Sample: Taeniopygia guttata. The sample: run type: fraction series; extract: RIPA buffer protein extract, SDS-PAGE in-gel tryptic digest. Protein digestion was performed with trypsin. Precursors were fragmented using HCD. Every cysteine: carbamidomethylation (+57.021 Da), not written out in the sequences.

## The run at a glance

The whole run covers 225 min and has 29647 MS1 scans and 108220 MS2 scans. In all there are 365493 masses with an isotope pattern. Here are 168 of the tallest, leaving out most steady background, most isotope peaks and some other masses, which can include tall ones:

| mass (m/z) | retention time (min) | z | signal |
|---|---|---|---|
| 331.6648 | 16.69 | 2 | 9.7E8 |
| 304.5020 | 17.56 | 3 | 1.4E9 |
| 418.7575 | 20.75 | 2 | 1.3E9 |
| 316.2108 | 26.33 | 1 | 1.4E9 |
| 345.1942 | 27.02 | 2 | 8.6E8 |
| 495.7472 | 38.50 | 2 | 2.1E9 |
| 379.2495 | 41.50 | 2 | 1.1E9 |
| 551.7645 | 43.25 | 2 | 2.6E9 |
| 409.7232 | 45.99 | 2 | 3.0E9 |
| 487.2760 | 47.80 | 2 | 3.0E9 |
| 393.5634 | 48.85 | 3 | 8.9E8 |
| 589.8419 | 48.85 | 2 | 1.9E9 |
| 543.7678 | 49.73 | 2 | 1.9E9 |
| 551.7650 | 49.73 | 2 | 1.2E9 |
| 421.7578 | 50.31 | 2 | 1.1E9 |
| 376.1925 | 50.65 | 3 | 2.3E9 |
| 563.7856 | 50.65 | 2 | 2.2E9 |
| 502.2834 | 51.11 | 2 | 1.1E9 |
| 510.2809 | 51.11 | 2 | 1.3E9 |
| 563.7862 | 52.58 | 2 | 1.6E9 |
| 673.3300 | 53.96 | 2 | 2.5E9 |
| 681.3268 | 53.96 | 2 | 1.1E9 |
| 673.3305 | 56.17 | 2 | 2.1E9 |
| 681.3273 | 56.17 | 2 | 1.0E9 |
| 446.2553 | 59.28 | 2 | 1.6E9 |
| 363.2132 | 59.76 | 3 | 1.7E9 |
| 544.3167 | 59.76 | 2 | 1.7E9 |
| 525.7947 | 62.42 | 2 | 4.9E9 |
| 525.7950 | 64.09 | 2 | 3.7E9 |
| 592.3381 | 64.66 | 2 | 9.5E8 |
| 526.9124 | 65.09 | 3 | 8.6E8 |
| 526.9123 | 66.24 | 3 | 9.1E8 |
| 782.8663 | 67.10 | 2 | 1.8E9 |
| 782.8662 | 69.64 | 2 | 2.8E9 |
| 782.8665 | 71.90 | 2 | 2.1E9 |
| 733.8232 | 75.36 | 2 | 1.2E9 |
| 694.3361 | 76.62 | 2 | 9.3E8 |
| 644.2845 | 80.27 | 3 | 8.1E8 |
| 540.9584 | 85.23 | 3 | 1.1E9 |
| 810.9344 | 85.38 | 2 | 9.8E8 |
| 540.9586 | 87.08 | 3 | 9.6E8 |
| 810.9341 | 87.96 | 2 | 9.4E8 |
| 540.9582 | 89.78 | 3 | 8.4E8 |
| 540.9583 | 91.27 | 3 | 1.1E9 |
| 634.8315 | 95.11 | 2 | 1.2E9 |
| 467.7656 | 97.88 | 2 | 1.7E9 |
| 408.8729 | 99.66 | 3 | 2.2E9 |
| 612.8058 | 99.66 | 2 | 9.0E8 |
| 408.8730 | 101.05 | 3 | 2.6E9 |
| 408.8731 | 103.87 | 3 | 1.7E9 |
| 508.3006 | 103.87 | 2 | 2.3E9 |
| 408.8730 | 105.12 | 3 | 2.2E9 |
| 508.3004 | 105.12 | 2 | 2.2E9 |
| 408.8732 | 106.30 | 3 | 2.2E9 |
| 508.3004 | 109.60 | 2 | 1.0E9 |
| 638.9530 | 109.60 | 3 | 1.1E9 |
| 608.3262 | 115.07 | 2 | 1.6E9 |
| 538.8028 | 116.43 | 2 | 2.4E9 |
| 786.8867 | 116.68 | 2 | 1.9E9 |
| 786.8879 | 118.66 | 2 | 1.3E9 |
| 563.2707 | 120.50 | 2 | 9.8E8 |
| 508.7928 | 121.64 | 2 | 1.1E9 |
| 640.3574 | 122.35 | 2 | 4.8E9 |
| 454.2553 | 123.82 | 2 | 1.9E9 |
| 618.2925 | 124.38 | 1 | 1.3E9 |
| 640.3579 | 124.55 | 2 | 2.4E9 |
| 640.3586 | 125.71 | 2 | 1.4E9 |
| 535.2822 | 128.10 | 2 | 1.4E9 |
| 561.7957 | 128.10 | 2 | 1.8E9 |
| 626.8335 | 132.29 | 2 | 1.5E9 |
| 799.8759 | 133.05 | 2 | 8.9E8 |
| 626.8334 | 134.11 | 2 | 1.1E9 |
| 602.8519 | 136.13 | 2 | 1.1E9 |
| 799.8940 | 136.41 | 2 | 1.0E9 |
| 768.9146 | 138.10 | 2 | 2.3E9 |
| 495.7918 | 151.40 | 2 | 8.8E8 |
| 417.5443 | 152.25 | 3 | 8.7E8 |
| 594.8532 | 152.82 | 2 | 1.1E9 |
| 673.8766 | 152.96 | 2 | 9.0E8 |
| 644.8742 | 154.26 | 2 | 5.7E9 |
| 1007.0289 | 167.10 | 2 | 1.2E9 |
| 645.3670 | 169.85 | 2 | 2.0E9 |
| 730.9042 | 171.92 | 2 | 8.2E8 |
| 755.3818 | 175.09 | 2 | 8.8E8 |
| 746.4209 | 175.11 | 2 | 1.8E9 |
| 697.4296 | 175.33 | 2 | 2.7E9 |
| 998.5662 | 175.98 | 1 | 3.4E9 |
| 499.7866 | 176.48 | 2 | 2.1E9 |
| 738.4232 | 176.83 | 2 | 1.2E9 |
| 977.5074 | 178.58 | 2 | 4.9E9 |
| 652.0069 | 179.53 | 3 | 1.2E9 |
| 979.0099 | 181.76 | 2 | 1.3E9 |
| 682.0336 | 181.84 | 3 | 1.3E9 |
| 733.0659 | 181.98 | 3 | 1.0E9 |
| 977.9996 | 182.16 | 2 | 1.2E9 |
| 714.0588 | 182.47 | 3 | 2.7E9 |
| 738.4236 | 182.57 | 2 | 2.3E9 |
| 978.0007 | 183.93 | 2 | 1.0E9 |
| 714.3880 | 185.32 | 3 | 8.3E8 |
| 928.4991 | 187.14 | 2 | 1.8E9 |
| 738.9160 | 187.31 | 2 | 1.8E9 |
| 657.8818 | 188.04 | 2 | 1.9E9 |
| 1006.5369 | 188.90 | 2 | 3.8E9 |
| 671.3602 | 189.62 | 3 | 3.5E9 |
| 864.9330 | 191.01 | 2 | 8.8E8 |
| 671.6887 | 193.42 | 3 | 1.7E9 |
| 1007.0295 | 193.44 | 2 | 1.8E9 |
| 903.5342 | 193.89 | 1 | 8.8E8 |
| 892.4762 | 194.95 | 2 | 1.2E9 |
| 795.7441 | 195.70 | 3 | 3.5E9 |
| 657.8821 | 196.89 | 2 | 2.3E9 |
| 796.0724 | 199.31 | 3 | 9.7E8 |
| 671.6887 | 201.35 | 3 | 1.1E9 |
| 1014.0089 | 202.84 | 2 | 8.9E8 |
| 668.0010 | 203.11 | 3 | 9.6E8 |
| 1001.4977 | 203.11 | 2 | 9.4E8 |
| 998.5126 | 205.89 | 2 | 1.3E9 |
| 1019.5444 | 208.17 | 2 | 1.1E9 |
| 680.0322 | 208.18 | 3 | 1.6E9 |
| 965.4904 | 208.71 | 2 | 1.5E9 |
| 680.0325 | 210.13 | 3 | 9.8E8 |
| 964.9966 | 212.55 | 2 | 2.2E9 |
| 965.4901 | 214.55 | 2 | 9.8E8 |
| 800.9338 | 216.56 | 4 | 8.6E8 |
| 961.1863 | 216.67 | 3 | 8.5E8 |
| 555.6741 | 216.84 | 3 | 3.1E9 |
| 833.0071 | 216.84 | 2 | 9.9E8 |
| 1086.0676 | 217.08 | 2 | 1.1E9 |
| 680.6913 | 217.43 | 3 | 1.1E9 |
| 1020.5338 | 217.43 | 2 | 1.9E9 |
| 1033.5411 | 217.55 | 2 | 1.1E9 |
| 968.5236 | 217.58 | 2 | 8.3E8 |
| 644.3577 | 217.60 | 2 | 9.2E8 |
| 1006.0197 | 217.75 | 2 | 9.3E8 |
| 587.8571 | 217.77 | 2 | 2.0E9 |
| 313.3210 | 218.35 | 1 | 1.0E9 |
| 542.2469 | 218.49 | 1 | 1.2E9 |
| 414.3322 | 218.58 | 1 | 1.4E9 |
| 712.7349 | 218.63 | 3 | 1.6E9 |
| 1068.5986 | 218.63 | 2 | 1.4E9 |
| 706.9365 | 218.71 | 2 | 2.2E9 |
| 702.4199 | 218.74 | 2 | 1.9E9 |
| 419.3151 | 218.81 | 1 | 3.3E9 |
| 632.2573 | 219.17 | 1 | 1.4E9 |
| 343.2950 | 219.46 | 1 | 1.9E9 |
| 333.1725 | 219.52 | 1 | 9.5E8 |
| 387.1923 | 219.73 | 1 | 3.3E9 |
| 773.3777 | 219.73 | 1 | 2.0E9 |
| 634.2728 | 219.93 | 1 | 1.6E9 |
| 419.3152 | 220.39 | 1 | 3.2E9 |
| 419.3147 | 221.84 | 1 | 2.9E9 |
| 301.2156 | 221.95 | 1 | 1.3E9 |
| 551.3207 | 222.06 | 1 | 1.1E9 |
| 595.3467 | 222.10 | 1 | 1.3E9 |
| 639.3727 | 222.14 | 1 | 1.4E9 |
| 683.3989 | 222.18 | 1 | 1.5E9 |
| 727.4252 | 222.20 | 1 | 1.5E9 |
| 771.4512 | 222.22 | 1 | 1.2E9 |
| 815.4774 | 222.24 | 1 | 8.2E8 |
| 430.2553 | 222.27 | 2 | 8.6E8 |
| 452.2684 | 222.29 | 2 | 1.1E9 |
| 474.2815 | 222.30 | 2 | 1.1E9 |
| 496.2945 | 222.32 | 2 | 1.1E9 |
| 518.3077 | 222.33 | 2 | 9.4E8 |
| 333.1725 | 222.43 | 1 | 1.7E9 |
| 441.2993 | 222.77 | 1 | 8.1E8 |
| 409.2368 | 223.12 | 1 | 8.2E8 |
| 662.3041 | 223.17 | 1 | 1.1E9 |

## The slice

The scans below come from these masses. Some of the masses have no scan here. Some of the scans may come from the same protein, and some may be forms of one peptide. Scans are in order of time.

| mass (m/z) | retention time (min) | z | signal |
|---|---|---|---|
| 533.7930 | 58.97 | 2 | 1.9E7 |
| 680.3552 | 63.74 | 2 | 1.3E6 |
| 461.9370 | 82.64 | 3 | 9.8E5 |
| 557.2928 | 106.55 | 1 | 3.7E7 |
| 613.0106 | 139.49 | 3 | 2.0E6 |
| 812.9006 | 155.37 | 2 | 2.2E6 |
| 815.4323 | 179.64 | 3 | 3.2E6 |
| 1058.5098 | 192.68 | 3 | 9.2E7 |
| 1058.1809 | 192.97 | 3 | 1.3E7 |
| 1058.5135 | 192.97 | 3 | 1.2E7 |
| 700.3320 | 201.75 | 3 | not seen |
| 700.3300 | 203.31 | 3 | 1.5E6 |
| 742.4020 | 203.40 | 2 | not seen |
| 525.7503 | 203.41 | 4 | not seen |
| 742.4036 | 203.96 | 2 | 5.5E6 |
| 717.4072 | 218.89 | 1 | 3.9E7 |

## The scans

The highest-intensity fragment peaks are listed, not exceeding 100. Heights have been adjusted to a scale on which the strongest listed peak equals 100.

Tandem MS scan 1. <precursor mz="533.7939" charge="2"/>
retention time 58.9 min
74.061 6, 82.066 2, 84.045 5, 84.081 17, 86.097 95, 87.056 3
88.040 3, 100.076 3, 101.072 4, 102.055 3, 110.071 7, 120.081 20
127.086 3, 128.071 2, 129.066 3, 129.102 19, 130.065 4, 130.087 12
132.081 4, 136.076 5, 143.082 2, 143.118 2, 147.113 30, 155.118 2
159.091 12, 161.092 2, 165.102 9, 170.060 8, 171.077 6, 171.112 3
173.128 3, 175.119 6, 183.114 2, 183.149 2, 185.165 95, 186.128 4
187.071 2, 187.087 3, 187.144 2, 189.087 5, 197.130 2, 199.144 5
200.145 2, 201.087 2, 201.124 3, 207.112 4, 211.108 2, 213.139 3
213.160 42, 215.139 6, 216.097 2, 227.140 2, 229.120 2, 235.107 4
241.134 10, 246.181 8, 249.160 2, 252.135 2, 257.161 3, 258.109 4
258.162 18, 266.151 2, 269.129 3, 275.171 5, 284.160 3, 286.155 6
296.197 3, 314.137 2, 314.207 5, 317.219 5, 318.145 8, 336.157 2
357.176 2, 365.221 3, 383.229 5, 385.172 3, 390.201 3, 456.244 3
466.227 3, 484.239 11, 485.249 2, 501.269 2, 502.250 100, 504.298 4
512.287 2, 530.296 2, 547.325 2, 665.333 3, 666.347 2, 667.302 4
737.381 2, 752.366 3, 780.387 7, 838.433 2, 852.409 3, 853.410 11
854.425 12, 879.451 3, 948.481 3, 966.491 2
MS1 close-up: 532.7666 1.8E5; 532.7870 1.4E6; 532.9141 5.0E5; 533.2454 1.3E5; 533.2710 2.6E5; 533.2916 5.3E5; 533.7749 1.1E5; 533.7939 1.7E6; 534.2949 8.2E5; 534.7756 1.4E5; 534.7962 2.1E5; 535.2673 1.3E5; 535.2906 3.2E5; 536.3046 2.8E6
Match: unassigned

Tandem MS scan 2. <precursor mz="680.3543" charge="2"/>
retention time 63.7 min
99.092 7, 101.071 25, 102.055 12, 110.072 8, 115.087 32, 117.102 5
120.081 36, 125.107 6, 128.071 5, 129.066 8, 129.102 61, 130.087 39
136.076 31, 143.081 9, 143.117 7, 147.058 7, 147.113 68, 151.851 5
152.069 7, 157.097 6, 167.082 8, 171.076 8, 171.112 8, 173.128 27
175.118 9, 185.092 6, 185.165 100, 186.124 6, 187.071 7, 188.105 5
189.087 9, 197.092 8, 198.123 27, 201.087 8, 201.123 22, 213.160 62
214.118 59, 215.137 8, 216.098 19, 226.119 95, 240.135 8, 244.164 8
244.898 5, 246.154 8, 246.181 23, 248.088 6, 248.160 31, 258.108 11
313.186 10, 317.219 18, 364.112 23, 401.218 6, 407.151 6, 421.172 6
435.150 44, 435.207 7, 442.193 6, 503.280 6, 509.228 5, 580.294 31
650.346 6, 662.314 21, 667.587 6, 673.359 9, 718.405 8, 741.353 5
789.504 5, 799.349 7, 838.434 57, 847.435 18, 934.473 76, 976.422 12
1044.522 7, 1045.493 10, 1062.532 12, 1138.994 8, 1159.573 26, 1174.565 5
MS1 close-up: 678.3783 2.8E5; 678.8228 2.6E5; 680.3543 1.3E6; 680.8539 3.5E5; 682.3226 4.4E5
Match: LSPQSEDLEITK, probability 0.99
Source protein: Cytochrome b-c1 complex subunit 2, mitochondrial (LOC100232751, A0A674H477)
Marked peaks: 147.113 [y1], 248.160 [y2], 718.405 [y6], 847.435 [y7], 934.473 [y8], 1062.532 [y9], 1159.573 [y10], 580.294 [y10^2], 201.123 [b2], 129.102 [y1-H2O], 130.087 [y1-NH3], 1044.522 [y9-H2O], 1045.493 [y9-NH3], 173.128 [a2], 442.193 [int. PQSE], 101.071 [immonium Q], 102.055 [immonium E]

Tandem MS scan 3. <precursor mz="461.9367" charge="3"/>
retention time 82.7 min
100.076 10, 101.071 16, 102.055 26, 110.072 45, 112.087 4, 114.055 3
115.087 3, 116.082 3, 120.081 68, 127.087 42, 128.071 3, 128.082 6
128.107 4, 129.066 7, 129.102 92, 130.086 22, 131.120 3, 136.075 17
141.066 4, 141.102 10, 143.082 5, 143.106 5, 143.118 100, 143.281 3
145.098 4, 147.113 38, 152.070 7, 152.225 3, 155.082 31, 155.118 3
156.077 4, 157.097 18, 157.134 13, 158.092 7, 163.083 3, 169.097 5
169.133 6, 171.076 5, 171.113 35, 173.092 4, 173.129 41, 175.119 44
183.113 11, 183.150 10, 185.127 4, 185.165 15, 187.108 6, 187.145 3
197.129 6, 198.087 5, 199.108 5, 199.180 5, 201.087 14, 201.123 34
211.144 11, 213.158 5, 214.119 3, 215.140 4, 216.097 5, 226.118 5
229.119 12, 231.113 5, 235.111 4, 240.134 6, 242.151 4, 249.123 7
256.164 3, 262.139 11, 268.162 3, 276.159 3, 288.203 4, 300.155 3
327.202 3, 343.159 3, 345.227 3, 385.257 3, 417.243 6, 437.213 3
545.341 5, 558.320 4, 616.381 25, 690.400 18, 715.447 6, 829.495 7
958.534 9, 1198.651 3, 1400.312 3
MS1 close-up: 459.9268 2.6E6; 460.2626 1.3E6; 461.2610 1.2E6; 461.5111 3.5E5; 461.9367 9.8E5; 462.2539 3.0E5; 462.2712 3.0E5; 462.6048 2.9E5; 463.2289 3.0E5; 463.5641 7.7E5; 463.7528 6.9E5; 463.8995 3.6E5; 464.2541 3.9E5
Match: GIVGVENVAELKR, probability 0.95
Source protein: Alpha-1,4 glucan phosphorylase (PYGL, H0ZSE6)
Marked peaks: 175.119 [y1], 545.341 [y4], 616.381 [y5], 715.447 [y6], 829.495 [y7], 958.534 [y8], 171.113 [b2], 327.202 [b4], 158.092 [y1-NH3], 143.118 [a2], 256.164 [int. VGV], 300.155 [int. VAE], 343.159 [int. VEN], 102.055 [immonium E], 112.087 [immonium R-NH3]

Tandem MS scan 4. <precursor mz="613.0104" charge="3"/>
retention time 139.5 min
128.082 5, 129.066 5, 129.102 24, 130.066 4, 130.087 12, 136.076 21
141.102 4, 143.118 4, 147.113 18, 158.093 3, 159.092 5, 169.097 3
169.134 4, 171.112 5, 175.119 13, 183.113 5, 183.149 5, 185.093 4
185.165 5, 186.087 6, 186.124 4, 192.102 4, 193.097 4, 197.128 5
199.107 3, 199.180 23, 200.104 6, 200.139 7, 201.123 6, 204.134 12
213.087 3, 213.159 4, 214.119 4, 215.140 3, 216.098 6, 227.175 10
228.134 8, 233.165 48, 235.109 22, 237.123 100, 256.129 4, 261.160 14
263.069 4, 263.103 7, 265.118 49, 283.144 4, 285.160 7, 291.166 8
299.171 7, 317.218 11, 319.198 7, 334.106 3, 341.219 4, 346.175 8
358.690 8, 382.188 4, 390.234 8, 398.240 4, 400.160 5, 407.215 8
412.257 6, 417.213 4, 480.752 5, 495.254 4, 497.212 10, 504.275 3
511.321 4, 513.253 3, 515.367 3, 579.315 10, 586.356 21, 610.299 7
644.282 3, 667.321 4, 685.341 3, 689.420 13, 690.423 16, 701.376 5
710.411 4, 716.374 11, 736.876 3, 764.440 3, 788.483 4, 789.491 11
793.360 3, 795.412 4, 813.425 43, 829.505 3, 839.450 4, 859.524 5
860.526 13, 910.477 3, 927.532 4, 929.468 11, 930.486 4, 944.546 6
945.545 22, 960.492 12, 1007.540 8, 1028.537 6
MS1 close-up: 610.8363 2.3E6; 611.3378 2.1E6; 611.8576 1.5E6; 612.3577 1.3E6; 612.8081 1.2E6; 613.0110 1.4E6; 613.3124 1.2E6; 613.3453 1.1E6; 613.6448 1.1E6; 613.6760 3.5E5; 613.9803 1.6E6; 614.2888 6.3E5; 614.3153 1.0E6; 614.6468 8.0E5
Match: LINAVAQVVNNDPVVGSK, probability 0.98
Source protein: Alpha-1,4 glucan phosphorylase (PYGL, H0ZSE6)
Marked peaks: 147.113 [y1], 291.166 [y3], 390.234 [y4], 586.356 [y6], 701.376 [y7], 929.468 [y9], 1028.537 [y10], 227.175 [b2], 341.219 [b3], 412.257 [b4], 511.321 [b5], 710.411 [b7], 129.102 [y1-H2O], 130.087 [y1-NH3], 199.180 [a2]

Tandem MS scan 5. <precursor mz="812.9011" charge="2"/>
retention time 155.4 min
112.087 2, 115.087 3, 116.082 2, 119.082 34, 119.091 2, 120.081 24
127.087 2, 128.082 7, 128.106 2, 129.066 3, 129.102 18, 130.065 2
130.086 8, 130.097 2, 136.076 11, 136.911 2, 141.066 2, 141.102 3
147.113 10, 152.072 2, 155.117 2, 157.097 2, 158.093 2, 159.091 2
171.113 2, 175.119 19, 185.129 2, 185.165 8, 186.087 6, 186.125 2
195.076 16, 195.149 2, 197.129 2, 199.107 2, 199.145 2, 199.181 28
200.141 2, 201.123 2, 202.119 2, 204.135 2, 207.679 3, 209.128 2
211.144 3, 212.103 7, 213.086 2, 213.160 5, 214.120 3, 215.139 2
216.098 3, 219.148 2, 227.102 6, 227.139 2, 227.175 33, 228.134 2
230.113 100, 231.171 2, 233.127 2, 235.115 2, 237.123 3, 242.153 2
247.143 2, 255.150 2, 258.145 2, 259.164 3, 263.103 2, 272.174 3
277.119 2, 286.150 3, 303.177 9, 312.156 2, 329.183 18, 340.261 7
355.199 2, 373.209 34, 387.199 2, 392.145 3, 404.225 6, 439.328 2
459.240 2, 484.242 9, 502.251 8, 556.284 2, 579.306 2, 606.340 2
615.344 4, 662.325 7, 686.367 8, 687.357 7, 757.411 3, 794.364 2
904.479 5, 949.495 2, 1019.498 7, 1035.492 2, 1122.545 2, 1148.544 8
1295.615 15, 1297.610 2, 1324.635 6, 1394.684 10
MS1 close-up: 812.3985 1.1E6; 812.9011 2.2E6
Match: TQVFEDFAALEPEK selected as M+1, probability 0.99
Source protein: Alpha-1,4 glucan phosphorylase (PYGL, H0ZSE6)
Marked peaks: 147.113 [y1], 373.209 [y3], 502.251 [y4], 686.367 [y6], 757.411 [y7], 904.479 [y8], 1019.498 [y9], 1148.544 [y10], 1295.615 [y11], 1394.684 [y12], 230.113 [b2], 329.183 [b3], 1122.545 [b10], 129.102 [y1-H2O], 130.086 [y1-NH3], 258.145 [y2-H2O], 355.199 [y3-H2O], 484.242 [y4-H2O], 212.103 [b2-H2O], 213.086 [b2-NH3], 312.156 [b3-NH3], 202.119 [a2], 185.129 [int. AL], 199.107 [int. EP-CO], 200.141 [int. QV-CO], 219.148 [int. VF-CO], 227.102 [int. EP], 228.134 [int. QV], 247.143 [int. VF], 263.103 [int. DF], 277.119 [int. FE], 392.145 [int. FED], 120.081 [immonium F]

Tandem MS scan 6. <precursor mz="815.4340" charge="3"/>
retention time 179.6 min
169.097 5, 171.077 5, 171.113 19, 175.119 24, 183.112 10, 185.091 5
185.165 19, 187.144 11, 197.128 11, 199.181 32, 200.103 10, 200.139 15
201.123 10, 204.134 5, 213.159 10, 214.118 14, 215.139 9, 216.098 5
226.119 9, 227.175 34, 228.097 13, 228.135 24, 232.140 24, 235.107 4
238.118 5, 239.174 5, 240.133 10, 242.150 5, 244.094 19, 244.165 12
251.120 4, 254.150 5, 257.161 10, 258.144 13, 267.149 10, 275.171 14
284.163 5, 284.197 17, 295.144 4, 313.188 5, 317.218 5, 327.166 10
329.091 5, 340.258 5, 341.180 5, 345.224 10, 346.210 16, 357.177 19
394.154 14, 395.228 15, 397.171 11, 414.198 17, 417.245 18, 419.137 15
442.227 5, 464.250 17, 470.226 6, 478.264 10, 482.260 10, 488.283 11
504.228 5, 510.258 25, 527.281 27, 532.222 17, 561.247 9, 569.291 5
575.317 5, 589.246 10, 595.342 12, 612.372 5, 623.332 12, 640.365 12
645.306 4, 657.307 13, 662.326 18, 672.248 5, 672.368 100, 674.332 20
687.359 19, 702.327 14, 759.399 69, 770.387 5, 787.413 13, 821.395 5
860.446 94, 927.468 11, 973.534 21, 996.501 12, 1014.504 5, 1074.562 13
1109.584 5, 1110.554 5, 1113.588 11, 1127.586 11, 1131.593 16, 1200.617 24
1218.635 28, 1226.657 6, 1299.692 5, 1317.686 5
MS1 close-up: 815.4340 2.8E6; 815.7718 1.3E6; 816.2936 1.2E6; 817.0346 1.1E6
Match: GLLNEIGTESLVSGTLTSPSAAAQK, probability 0.99
Source protein: Cytochrome b-c1 complex subunit 2, mitochondrial (LOC100232751, A0A674H477)
Marked peaks: 275.171 [y2], 346.210 [y3], 417.245 [y4], 488.283 [y5], 575.317 [y6], 672.368 [y7], 759.399 [y8], 860.446 [y9], 973.534 [y10], 1074.562 [y11], 1131.593 [y12], 1218.635 [y13], 1317.686 [y14], 171.113 [b2], 284.197 [b3], 527.281 [b5], 640.365 [b6], 927.468 [b9], 1014.504 [b10], 1127.586 [b11], 1226.657 [b12], 257.161 [y2-H2O], 258.144 [y2-NH3], 478.264 [y10-H2O^2], 1113.588 [y12-H2O], 1200.617 [y13-H2O], 1299.692 [y14-H2O], 510.258 [b5-NH3], 623.332 [b6-NH3], 996.501 [b10-H2O], 1109.584 [b11-H2O], 1110.554 [b11-NH3], 612.372 [a6], 183.112 [int. SL-H2O], 185.091 [int. SP], 185.165 [int. LV-CO], 187.144 [int. TL-CO], 197.128 [int. TL-H2O], 199.181 [int. LL-CO], 200.103 [int. AQ], 200.139 [int. LN-CO], 201.123 [int. SL], 213.159 [int. LV], 214.118 [int. AAA], 215.139 [int. TL], 216.098 [int. NE-CO], 227.175 [int. LL], 228.135 [int. LN], 244.094 [int. NE], 327.166 [int. PSAA], 357.177 [int. LNE], 414.198 [int. NEIG]

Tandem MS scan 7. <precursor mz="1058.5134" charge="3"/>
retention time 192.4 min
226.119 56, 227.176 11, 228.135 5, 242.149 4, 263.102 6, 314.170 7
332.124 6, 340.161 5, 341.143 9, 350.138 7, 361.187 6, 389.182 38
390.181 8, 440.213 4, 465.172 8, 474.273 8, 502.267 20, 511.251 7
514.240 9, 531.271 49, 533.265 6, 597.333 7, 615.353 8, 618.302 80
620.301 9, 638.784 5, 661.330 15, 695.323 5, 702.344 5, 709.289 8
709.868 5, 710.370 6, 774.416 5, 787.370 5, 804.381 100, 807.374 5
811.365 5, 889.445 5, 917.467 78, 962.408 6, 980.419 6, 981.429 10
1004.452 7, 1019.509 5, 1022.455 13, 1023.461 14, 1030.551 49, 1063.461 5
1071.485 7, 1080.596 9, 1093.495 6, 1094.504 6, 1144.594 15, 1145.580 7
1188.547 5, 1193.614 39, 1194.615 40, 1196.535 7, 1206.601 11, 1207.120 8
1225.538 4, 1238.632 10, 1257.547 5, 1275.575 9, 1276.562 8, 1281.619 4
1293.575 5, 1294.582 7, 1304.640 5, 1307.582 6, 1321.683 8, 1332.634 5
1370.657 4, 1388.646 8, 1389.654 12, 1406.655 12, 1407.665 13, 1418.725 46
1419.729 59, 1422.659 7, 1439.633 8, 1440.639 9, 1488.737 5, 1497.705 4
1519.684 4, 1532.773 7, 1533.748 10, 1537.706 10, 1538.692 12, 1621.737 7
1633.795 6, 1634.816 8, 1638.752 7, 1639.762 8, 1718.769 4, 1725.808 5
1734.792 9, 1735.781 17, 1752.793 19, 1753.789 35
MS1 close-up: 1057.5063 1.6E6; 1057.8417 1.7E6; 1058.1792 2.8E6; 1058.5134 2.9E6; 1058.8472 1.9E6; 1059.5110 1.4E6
Match: TVFDSFPDQVAIQLN(deam)DTHPAMAIPELM(ox)R, probability 0.45; alternatively TVFDSFPDQVAIQ(deam)LNDTHPAMAIPELM(ox)R, probability 0.05
Source protein: Alpha-1,4 glucan phosphorylase (PYGL, H0ZSE6), if the peptide is right
Marked peaks, taking the likeliest candidate: 661.330 [y5], 774.416 [y6], 1144.594 [y10], 1281.619 [y11], 1497.705 [y13], 1725.808 [y15], 1019.509 [y18^2], 597.333 [y5-CH4SO]

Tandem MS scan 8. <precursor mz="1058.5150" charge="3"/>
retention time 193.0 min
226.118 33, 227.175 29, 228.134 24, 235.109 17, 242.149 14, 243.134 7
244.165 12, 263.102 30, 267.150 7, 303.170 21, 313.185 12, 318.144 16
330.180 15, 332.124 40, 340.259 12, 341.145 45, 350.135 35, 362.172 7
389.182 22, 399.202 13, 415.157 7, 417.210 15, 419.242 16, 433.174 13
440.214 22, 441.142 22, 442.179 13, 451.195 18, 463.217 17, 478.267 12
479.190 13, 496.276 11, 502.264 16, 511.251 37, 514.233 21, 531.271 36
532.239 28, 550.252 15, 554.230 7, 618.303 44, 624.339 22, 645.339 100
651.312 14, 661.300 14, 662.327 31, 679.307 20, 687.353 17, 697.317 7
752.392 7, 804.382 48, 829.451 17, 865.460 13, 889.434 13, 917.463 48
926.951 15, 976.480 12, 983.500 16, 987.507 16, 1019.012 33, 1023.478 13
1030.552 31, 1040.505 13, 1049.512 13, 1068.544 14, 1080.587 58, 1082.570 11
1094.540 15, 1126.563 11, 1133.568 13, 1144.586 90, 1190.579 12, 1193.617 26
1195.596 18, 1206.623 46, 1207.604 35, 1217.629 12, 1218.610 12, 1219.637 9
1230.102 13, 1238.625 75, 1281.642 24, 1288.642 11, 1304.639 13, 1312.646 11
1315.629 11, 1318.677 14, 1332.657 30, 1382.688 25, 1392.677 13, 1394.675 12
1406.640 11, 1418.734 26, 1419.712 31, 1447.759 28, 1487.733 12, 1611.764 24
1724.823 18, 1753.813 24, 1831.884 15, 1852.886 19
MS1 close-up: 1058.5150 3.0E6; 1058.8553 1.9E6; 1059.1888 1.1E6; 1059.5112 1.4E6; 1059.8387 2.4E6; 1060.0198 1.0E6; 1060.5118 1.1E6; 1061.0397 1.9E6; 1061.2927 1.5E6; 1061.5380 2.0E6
Match: TVFDSFPDQ(deam)VAIQLNDTHPAM(ox)AIPELMR, probability 0.65; alternatively TVFDSFPDQVAIQLNDTHPAM(ox)AIPELMR selected as M+1, probability 0.20
Source protein: Alpha-1,4 glucan phosphorylase (PYGL, H0ZSE6)
Marked peaks, taking the likeliest candidate: 419.242 [y3], 645.339 [y5], 829.451 [y7], 976.480 [y8], 1144.586 [y10], 1281.642 [y11], 1382.688 [y12], 1611.764 [y14], 1724.823 [y15], 1852.886 [y16], 926.951 [y16^2], 983.500 [y17^2], 1019.012 [y18^2], 1068.544 [y19^2], 1190.579 [y21^2], 1312.646 [y23^2], 463.217 [b4], 550.252 [b5], 697.317 [b6], 1080.587 [y10-CH4SO], 1126.563 [y10-H2O], 1230.102 [y22-H2O^2], 330.180 [b3-H2O], 532.239 [b5-H2O], 679.307 [b6-H2O], 1304.639 [b24-H2O^2], 313.185 [int. AIQ], 332.124 [int. FDS-H2O], 350.135 [int. FDS], 362.172 [int. VFD], 451.195 [int. DTHP]

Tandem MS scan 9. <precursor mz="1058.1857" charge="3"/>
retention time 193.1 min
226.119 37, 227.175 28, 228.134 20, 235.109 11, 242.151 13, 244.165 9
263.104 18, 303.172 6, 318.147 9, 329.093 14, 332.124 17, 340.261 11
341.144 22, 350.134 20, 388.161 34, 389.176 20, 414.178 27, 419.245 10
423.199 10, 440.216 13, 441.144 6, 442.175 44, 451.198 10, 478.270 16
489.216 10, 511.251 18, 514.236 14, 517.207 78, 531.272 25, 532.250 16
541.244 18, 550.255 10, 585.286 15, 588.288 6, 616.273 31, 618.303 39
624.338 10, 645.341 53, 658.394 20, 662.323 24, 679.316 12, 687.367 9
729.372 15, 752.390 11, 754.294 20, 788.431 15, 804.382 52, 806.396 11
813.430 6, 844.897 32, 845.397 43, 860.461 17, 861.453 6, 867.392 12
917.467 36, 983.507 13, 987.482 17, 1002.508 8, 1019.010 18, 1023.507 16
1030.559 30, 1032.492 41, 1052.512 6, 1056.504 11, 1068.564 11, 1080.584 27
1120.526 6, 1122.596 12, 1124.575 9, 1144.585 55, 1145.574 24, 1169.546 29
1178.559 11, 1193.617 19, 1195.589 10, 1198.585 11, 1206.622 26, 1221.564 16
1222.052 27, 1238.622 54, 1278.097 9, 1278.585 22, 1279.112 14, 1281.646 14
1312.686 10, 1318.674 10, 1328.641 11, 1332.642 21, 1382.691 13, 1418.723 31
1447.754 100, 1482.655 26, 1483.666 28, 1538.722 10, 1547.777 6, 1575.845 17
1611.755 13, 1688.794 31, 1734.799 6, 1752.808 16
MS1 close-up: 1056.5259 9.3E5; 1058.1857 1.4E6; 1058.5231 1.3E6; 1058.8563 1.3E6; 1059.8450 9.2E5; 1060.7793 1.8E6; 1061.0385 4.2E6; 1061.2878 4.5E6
Match: TVFDSFPDQVAIQLNDTHPAM(ox)AIPELMR, probability 0.90
Source protein: Alpha-1,4 glucan phosphorylase (PYGL, H0ZSE6)
Marked peaks: 419.245 [y3], 645.341 [y5], 1144.585 [y10], 1281.646 [y11], 1382.691 [y12], 1611.755 [y14], 806.396 [y14^2], 983.507 [y17^2], 1019.010 [y18^2], 1068.564 [y19^2], 1238.622 [y22^2], 550.255 [b5], 1080.584 [y10-CH4SO], 1547.777 [y14-CH4SO], 1206.622 [y22-CH4SO^2], 532.250 [b5-H2O], 679.316 [b6-H2O], 1052.512 [precursor-NH3^3]

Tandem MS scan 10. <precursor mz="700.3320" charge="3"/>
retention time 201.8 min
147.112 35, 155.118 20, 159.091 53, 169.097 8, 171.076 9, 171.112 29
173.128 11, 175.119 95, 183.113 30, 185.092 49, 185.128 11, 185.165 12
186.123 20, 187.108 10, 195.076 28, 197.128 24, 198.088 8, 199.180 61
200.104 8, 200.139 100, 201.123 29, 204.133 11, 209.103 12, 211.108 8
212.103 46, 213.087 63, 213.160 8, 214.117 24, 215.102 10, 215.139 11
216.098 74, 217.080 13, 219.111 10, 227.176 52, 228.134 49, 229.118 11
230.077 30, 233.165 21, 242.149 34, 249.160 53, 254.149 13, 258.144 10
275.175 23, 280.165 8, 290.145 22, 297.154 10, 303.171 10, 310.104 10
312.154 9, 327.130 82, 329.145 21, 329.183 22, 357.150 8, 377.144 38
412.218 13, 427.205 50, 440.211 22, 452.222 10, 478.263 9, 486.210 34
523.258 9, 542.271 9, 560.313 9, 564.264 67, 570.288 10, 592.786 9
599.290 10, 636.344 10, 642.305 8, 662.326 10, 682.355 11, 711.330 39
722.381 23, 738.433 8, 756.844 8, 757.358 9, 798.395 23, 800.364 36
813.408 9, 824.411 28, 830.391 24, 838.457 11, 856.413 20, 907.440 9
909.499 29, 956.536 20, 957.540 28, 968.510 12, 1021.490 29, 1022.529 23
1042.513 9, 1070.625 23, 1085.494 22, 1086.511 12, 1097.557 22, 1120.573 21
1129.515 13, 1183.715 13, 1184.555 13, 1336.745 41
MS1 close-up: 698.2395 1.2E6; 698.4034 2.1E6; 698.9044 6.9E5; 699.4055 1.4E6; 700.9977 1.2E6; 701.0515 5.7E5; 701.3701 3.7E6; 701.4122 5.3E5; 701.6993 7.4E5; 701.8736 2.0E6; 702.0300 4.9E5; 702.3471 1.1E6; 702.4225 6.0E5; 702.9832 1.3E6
Match: DPNLFNDVVNM(ox)LFHHDR, probability 0.99
Source protein: Alpha-1,4 glucan phosphorylase (PYGL, H0ZSE6)
Marked peaks: 175.119 [y1], 290.145 [y2], 427.205 [y3], 564.264 [y4], 711.330 [y5], 824.411 [y6], 1085.494 [y8], 1184.555 [y9], 592.786 [y9^2], 756.844 [y12^2], 830.391 [y13^2], 213.087 [b2], 327.130 [b3], 440.211 [b4], 1021.490 [y8-CH4SO], 195.076 [b2-H2O], 310.104 [b3-NH3], 185.092 [a2], 412.218 [a4], 329.145 [int. NDV], 377.144 [int. FND]

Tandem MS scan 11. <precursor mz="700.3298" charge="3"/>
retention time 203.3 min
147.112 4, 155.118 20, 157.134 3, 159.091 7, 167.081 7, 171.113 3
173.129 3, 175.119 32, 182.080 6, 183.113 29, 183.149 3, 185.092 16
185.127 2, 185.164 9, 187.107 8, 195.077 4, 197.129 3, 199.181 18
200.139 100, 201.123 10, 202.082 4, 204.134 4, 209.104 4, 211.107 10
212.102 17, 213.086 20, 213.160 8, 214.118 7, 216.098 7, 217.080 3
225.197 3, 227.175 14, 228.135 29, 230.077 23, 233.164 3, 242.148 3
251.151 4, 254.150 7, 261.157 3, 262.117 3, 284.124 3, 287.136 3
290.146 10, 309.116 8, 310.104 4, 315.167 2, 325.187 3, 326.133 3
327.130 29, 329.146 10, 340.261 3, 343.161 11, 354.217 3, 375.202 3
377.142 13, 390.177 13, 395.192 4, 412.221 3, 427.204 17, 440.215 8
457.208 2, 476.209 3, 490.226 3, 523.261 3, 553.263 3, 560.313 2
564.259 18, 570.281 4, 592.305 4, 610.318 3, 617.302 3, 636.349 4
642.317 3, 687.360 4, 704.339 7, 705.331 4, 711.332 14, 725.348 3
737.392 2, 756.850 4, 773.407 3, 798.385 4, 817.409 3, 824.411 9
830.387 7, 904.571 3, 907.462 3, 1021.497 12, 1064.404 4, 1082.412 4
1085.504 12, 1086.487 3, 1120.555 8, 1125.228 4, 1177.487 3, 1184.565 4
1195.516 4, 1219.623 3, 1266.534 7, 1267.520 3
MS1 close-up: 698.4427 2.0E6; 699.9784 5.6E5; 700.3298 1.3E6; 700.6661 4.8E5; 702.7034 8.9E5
Same precursor as scan 10, but 2 min later. Shared peaks include scan 10's y3, y4, y5, y6, y8, y9, y12^2 and y13^2.
Match: DPNLFNDVVNM(ox)LFHHDR, probability 0.99
Source protein: Alpha-1,4 glucan phosphorylase (PYGL, H0ZSE6)
Marked peaks: 175.119 [y1], 290.146 [y2], 427.204 [y3], 564.259 [y4], 711.332 [y5], 824.411 [y6], 1085.504 [y8], 1184.565 [y9], 642.317 [y10^2], 756.850 [y12^2], 830.387 [y13^2], 213.086 [b2], 327.130 [b3], 440.215 [b4], 1021.497 [y8-CH4SO], 610.318 [y10-CH4SO^2], 798.385 [y13-CH4SO^2], 195.077 [b2-H2O], 309.116 [b3-H2O], 310.104 [b3-NH3], 185.092 [a2], 412.221 [a4], 325.187 [int. PNL], 329.146 [int. NDV], 375.202 [int. NLF], 377.142 [int. FND], 490.226 [int. LFND]

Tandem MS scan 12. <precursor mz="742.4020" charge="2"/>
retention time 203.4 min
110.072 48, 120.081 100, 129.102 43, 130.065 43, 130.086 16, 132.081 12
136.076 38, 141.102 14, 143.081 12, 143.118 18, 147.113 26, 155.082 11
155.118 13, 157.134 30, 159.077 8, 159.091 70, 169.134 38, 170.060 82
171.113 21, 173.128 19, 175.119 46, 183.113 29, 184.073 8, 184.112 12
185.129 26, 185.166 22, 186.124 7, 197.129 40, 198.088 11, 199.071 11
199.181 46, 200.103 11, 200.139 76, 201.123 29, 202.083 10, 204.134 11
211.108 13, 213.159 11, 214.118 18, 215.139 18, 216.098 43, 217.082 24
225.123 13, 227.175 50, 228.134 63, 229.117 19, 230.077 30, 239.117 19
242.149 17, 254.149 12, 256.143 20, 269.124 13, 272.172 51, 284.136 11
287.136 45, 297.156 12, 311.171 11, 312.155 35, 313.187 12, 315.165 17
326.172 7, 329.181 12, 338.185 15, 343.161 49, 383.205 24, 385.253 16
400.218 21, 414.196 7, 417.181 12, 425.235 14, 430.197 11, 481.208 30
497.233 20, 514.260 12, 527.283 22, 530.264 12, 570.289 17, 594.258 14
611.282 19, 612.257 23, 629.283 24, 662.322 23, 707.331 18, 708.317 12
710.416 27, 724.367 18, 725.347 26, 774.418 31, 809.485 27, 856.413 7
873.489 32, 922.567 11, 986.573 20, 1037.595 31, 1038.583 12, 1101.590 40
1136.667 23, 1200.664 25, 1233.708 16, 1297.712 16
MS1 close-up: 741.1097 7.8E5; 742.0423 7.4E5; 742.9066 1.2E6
Match: WPVDLVEM(ox)LLPR, probability 0.99
Source protein: Alpha-1,4 glucan phosphorylase (PYGL, H0ZSE6)
Marked peaks: 175.119 [y1], 272.172 [y2], 385.253 [y3], 774.418 [y6], 873.489 [y7], 986.573 [y8], 1101.590 [y9], 1200.664 [y10], 1297.712 [y11], 284.136 [b2], 383.205 [b3], 710.416 [y6-CH4SO], 809.485 [y7-CH4SO], 922.567 [y8-CH4SO], 1037.595 [y9-CH4SO], 1136.667 [y10-CH4SO], 256.143 [a2], 159.091 [immonium W]

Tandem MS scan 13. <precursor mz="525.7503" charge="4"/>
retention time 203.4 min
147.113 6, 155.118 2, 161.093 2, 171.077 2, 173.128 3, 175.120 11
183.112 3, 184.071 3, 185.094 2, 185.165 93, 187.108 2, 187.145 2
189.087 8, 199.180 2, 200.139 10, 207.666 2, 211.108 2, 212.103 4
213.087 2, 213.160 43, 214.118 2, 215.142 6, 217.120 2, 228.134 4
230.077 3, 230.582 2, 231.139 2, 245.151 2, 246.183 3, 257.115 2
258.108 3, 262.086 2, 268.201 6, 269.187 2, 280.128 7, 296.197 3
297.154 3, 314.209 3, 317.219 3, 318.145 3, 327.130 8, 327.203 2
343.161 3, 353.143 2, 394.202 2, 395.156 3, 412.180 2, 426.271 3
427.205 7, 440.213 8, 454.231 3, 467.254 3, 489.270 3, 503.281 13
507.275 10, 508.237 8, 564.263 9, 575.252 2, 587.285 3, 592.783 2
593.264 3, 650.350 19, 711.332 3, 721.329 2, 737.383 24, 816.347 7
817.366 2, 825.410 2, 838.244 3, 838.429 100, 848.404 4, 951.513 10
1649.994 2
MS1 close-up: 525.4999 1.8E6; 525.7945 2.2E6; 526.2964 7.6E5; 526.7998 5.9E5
Match: DPNLFNDVVNM(ox)LFHHDR selected as M+1, probability 0.90
Source protein: Alpha-1,4 glucan phosphorylase (PYGL, H0ZSE6)
Marked peaks: 175.120 [y1], 427.205 [y3], 564.263 [y4], 711.332 [y5], 592.783 [y9^2], 213.087 [b2], 327.130 [b3], 440.213 [b4], 587.285 [b5], 816.347 [b7], 185.094 [a2]

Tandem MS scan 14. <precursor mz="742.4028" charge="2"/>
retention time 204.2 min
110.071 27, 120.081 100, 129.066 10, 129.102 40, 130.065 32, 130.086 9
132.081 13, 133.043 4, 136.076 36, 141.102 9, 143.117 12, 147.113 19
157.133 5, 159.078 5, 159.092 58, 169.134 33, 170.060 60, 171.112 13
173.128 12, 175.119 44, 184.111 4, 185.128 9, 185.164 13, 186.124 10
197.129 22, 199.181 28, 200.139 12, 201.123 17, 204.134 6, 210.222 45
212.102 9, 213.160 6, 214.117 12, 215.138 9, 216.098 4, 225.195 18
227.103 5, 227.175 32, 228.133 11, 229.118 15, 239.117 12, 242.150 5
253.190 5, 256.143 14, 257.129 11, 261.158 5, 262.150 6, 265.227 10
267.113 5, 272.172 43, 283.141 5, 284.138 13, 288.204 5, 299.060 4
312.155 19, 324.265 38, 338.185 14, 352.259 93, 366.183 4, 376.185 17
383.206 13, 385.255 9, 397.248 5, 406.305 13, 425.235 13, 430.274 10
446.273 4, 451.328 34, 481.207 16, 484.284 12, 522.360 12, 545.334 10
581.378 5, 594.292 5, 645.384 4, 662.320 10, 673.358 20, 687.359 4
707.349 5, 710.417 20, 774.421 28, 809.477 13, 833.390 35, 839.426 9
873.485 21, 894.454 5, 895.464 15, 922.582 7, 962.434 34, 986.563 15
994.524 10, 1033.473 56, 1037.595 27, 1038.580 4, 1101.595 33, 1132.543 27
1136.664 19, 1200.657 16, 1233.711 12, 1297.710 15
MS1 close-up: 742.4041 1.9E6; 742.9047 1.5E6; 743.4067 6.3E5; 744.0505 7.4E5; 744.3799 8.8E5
The same precursor as scan 12. The peaks in common include that scan's y2, y3, y6, y7, y8, y9, y10 and y11.
Match: WPVDLVEM(ox)LLPR, probability 0.99
Source protein: Alpha-1,4 glucan phosphorylase (PYGL, H0ZSE6)
Marked peaks: 175.119 [y1], 272.172 [y2], 385.255 [y3], 645.384 [y5], 774.421 [y6], 873.485 [y7], 986.563 [y8], 1101.595 [y9], 1200.657 [y10], 1297.710 [y11], 284.138 [b2], 383.206 [b3], 839.426 [b7], 581.378 [y5-CH4SO], 710.417 [y6-CH4SO], 1037.595 [y9-CH4SO], 1136.664 [y10-CH4SO], 1233.711 [y11-CH4SO], 256.143 [a2], 159.092 [immonium W]

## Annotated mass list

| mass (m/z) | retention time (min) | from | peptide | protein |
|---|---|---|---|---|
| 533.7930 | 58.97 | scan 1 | no label | - |
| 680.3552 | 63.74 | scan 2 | LSPQSEDLEITK | Cytochrome b-c1 complex subunit 2, mitochondrial (A0A674H477) |
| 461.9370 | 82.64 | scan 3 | GIVGVENVAELKR | PYGL |
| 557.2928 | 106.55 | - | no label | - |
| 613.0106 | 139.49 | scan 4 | LINAVAQVVNNDPVVGSK | PYGL |
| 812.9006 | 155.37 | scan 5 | TQVFEDFAALEPEK selected as M+1 | PYGL |
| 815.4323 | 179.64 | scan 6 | GLLNEIGTESLVSGTLTSPSAAAQK | Cytochrome b-c1 complex subunit 2, mitochondrial (A0A674H477) |
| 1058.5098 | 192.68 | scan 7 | TVFDSFPDQVAIQLN(deam)DTHPAMAIPELM(ox)R (only a guess) | PYGL, if the peptide is right |
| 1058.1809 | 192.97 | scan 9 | TVFDSFPDQVAIQLNDTHPAM(ox)AIPELMR | PYGL |
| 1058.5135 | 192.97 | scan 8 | TVFDSFPDQ(deam)VAIQLNDTHPAM(ox)AIPELMR (uncertain) | PYGL |
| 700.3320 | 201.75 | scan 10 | DPNLFNDVVNM(ox)LFHHDR | PYGL |
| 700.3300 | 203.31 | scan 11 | DPNLFNDVVNM(ox)LFHHDR | PYGL |
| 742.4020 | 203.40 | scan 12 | WPVDLVEM(ox)LLPR | PYGL |
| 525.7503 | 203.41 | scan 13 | DPNLFNDVVNM(ox)LFHHDR selected as M+1 | PYGL |
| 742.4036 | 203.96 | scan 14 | WPVDLVEM(ox)LLPR | PYGL |
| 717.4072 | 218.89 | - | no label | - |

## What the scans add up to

- Scans 2 and 6: 2 peptides of Cytochrome b-c1 complex subunit 2, mitochondrial (LOC100232751, A0A674H477). These scans cover residues 35-46 and 395-419 of its 457 residues.
- Scans 3, 4, 5, 8, 9, 10, 11, 12, 13 and 14: 6 peptides of Alpha-1,4 glucan phosphorylase (PYGL, H0ZSE6). These scans cover residues 18-30, 325-352, 388-399, 466-479, 623-640 and 755-771 of its 855 residues. Scan 7 may belong here too.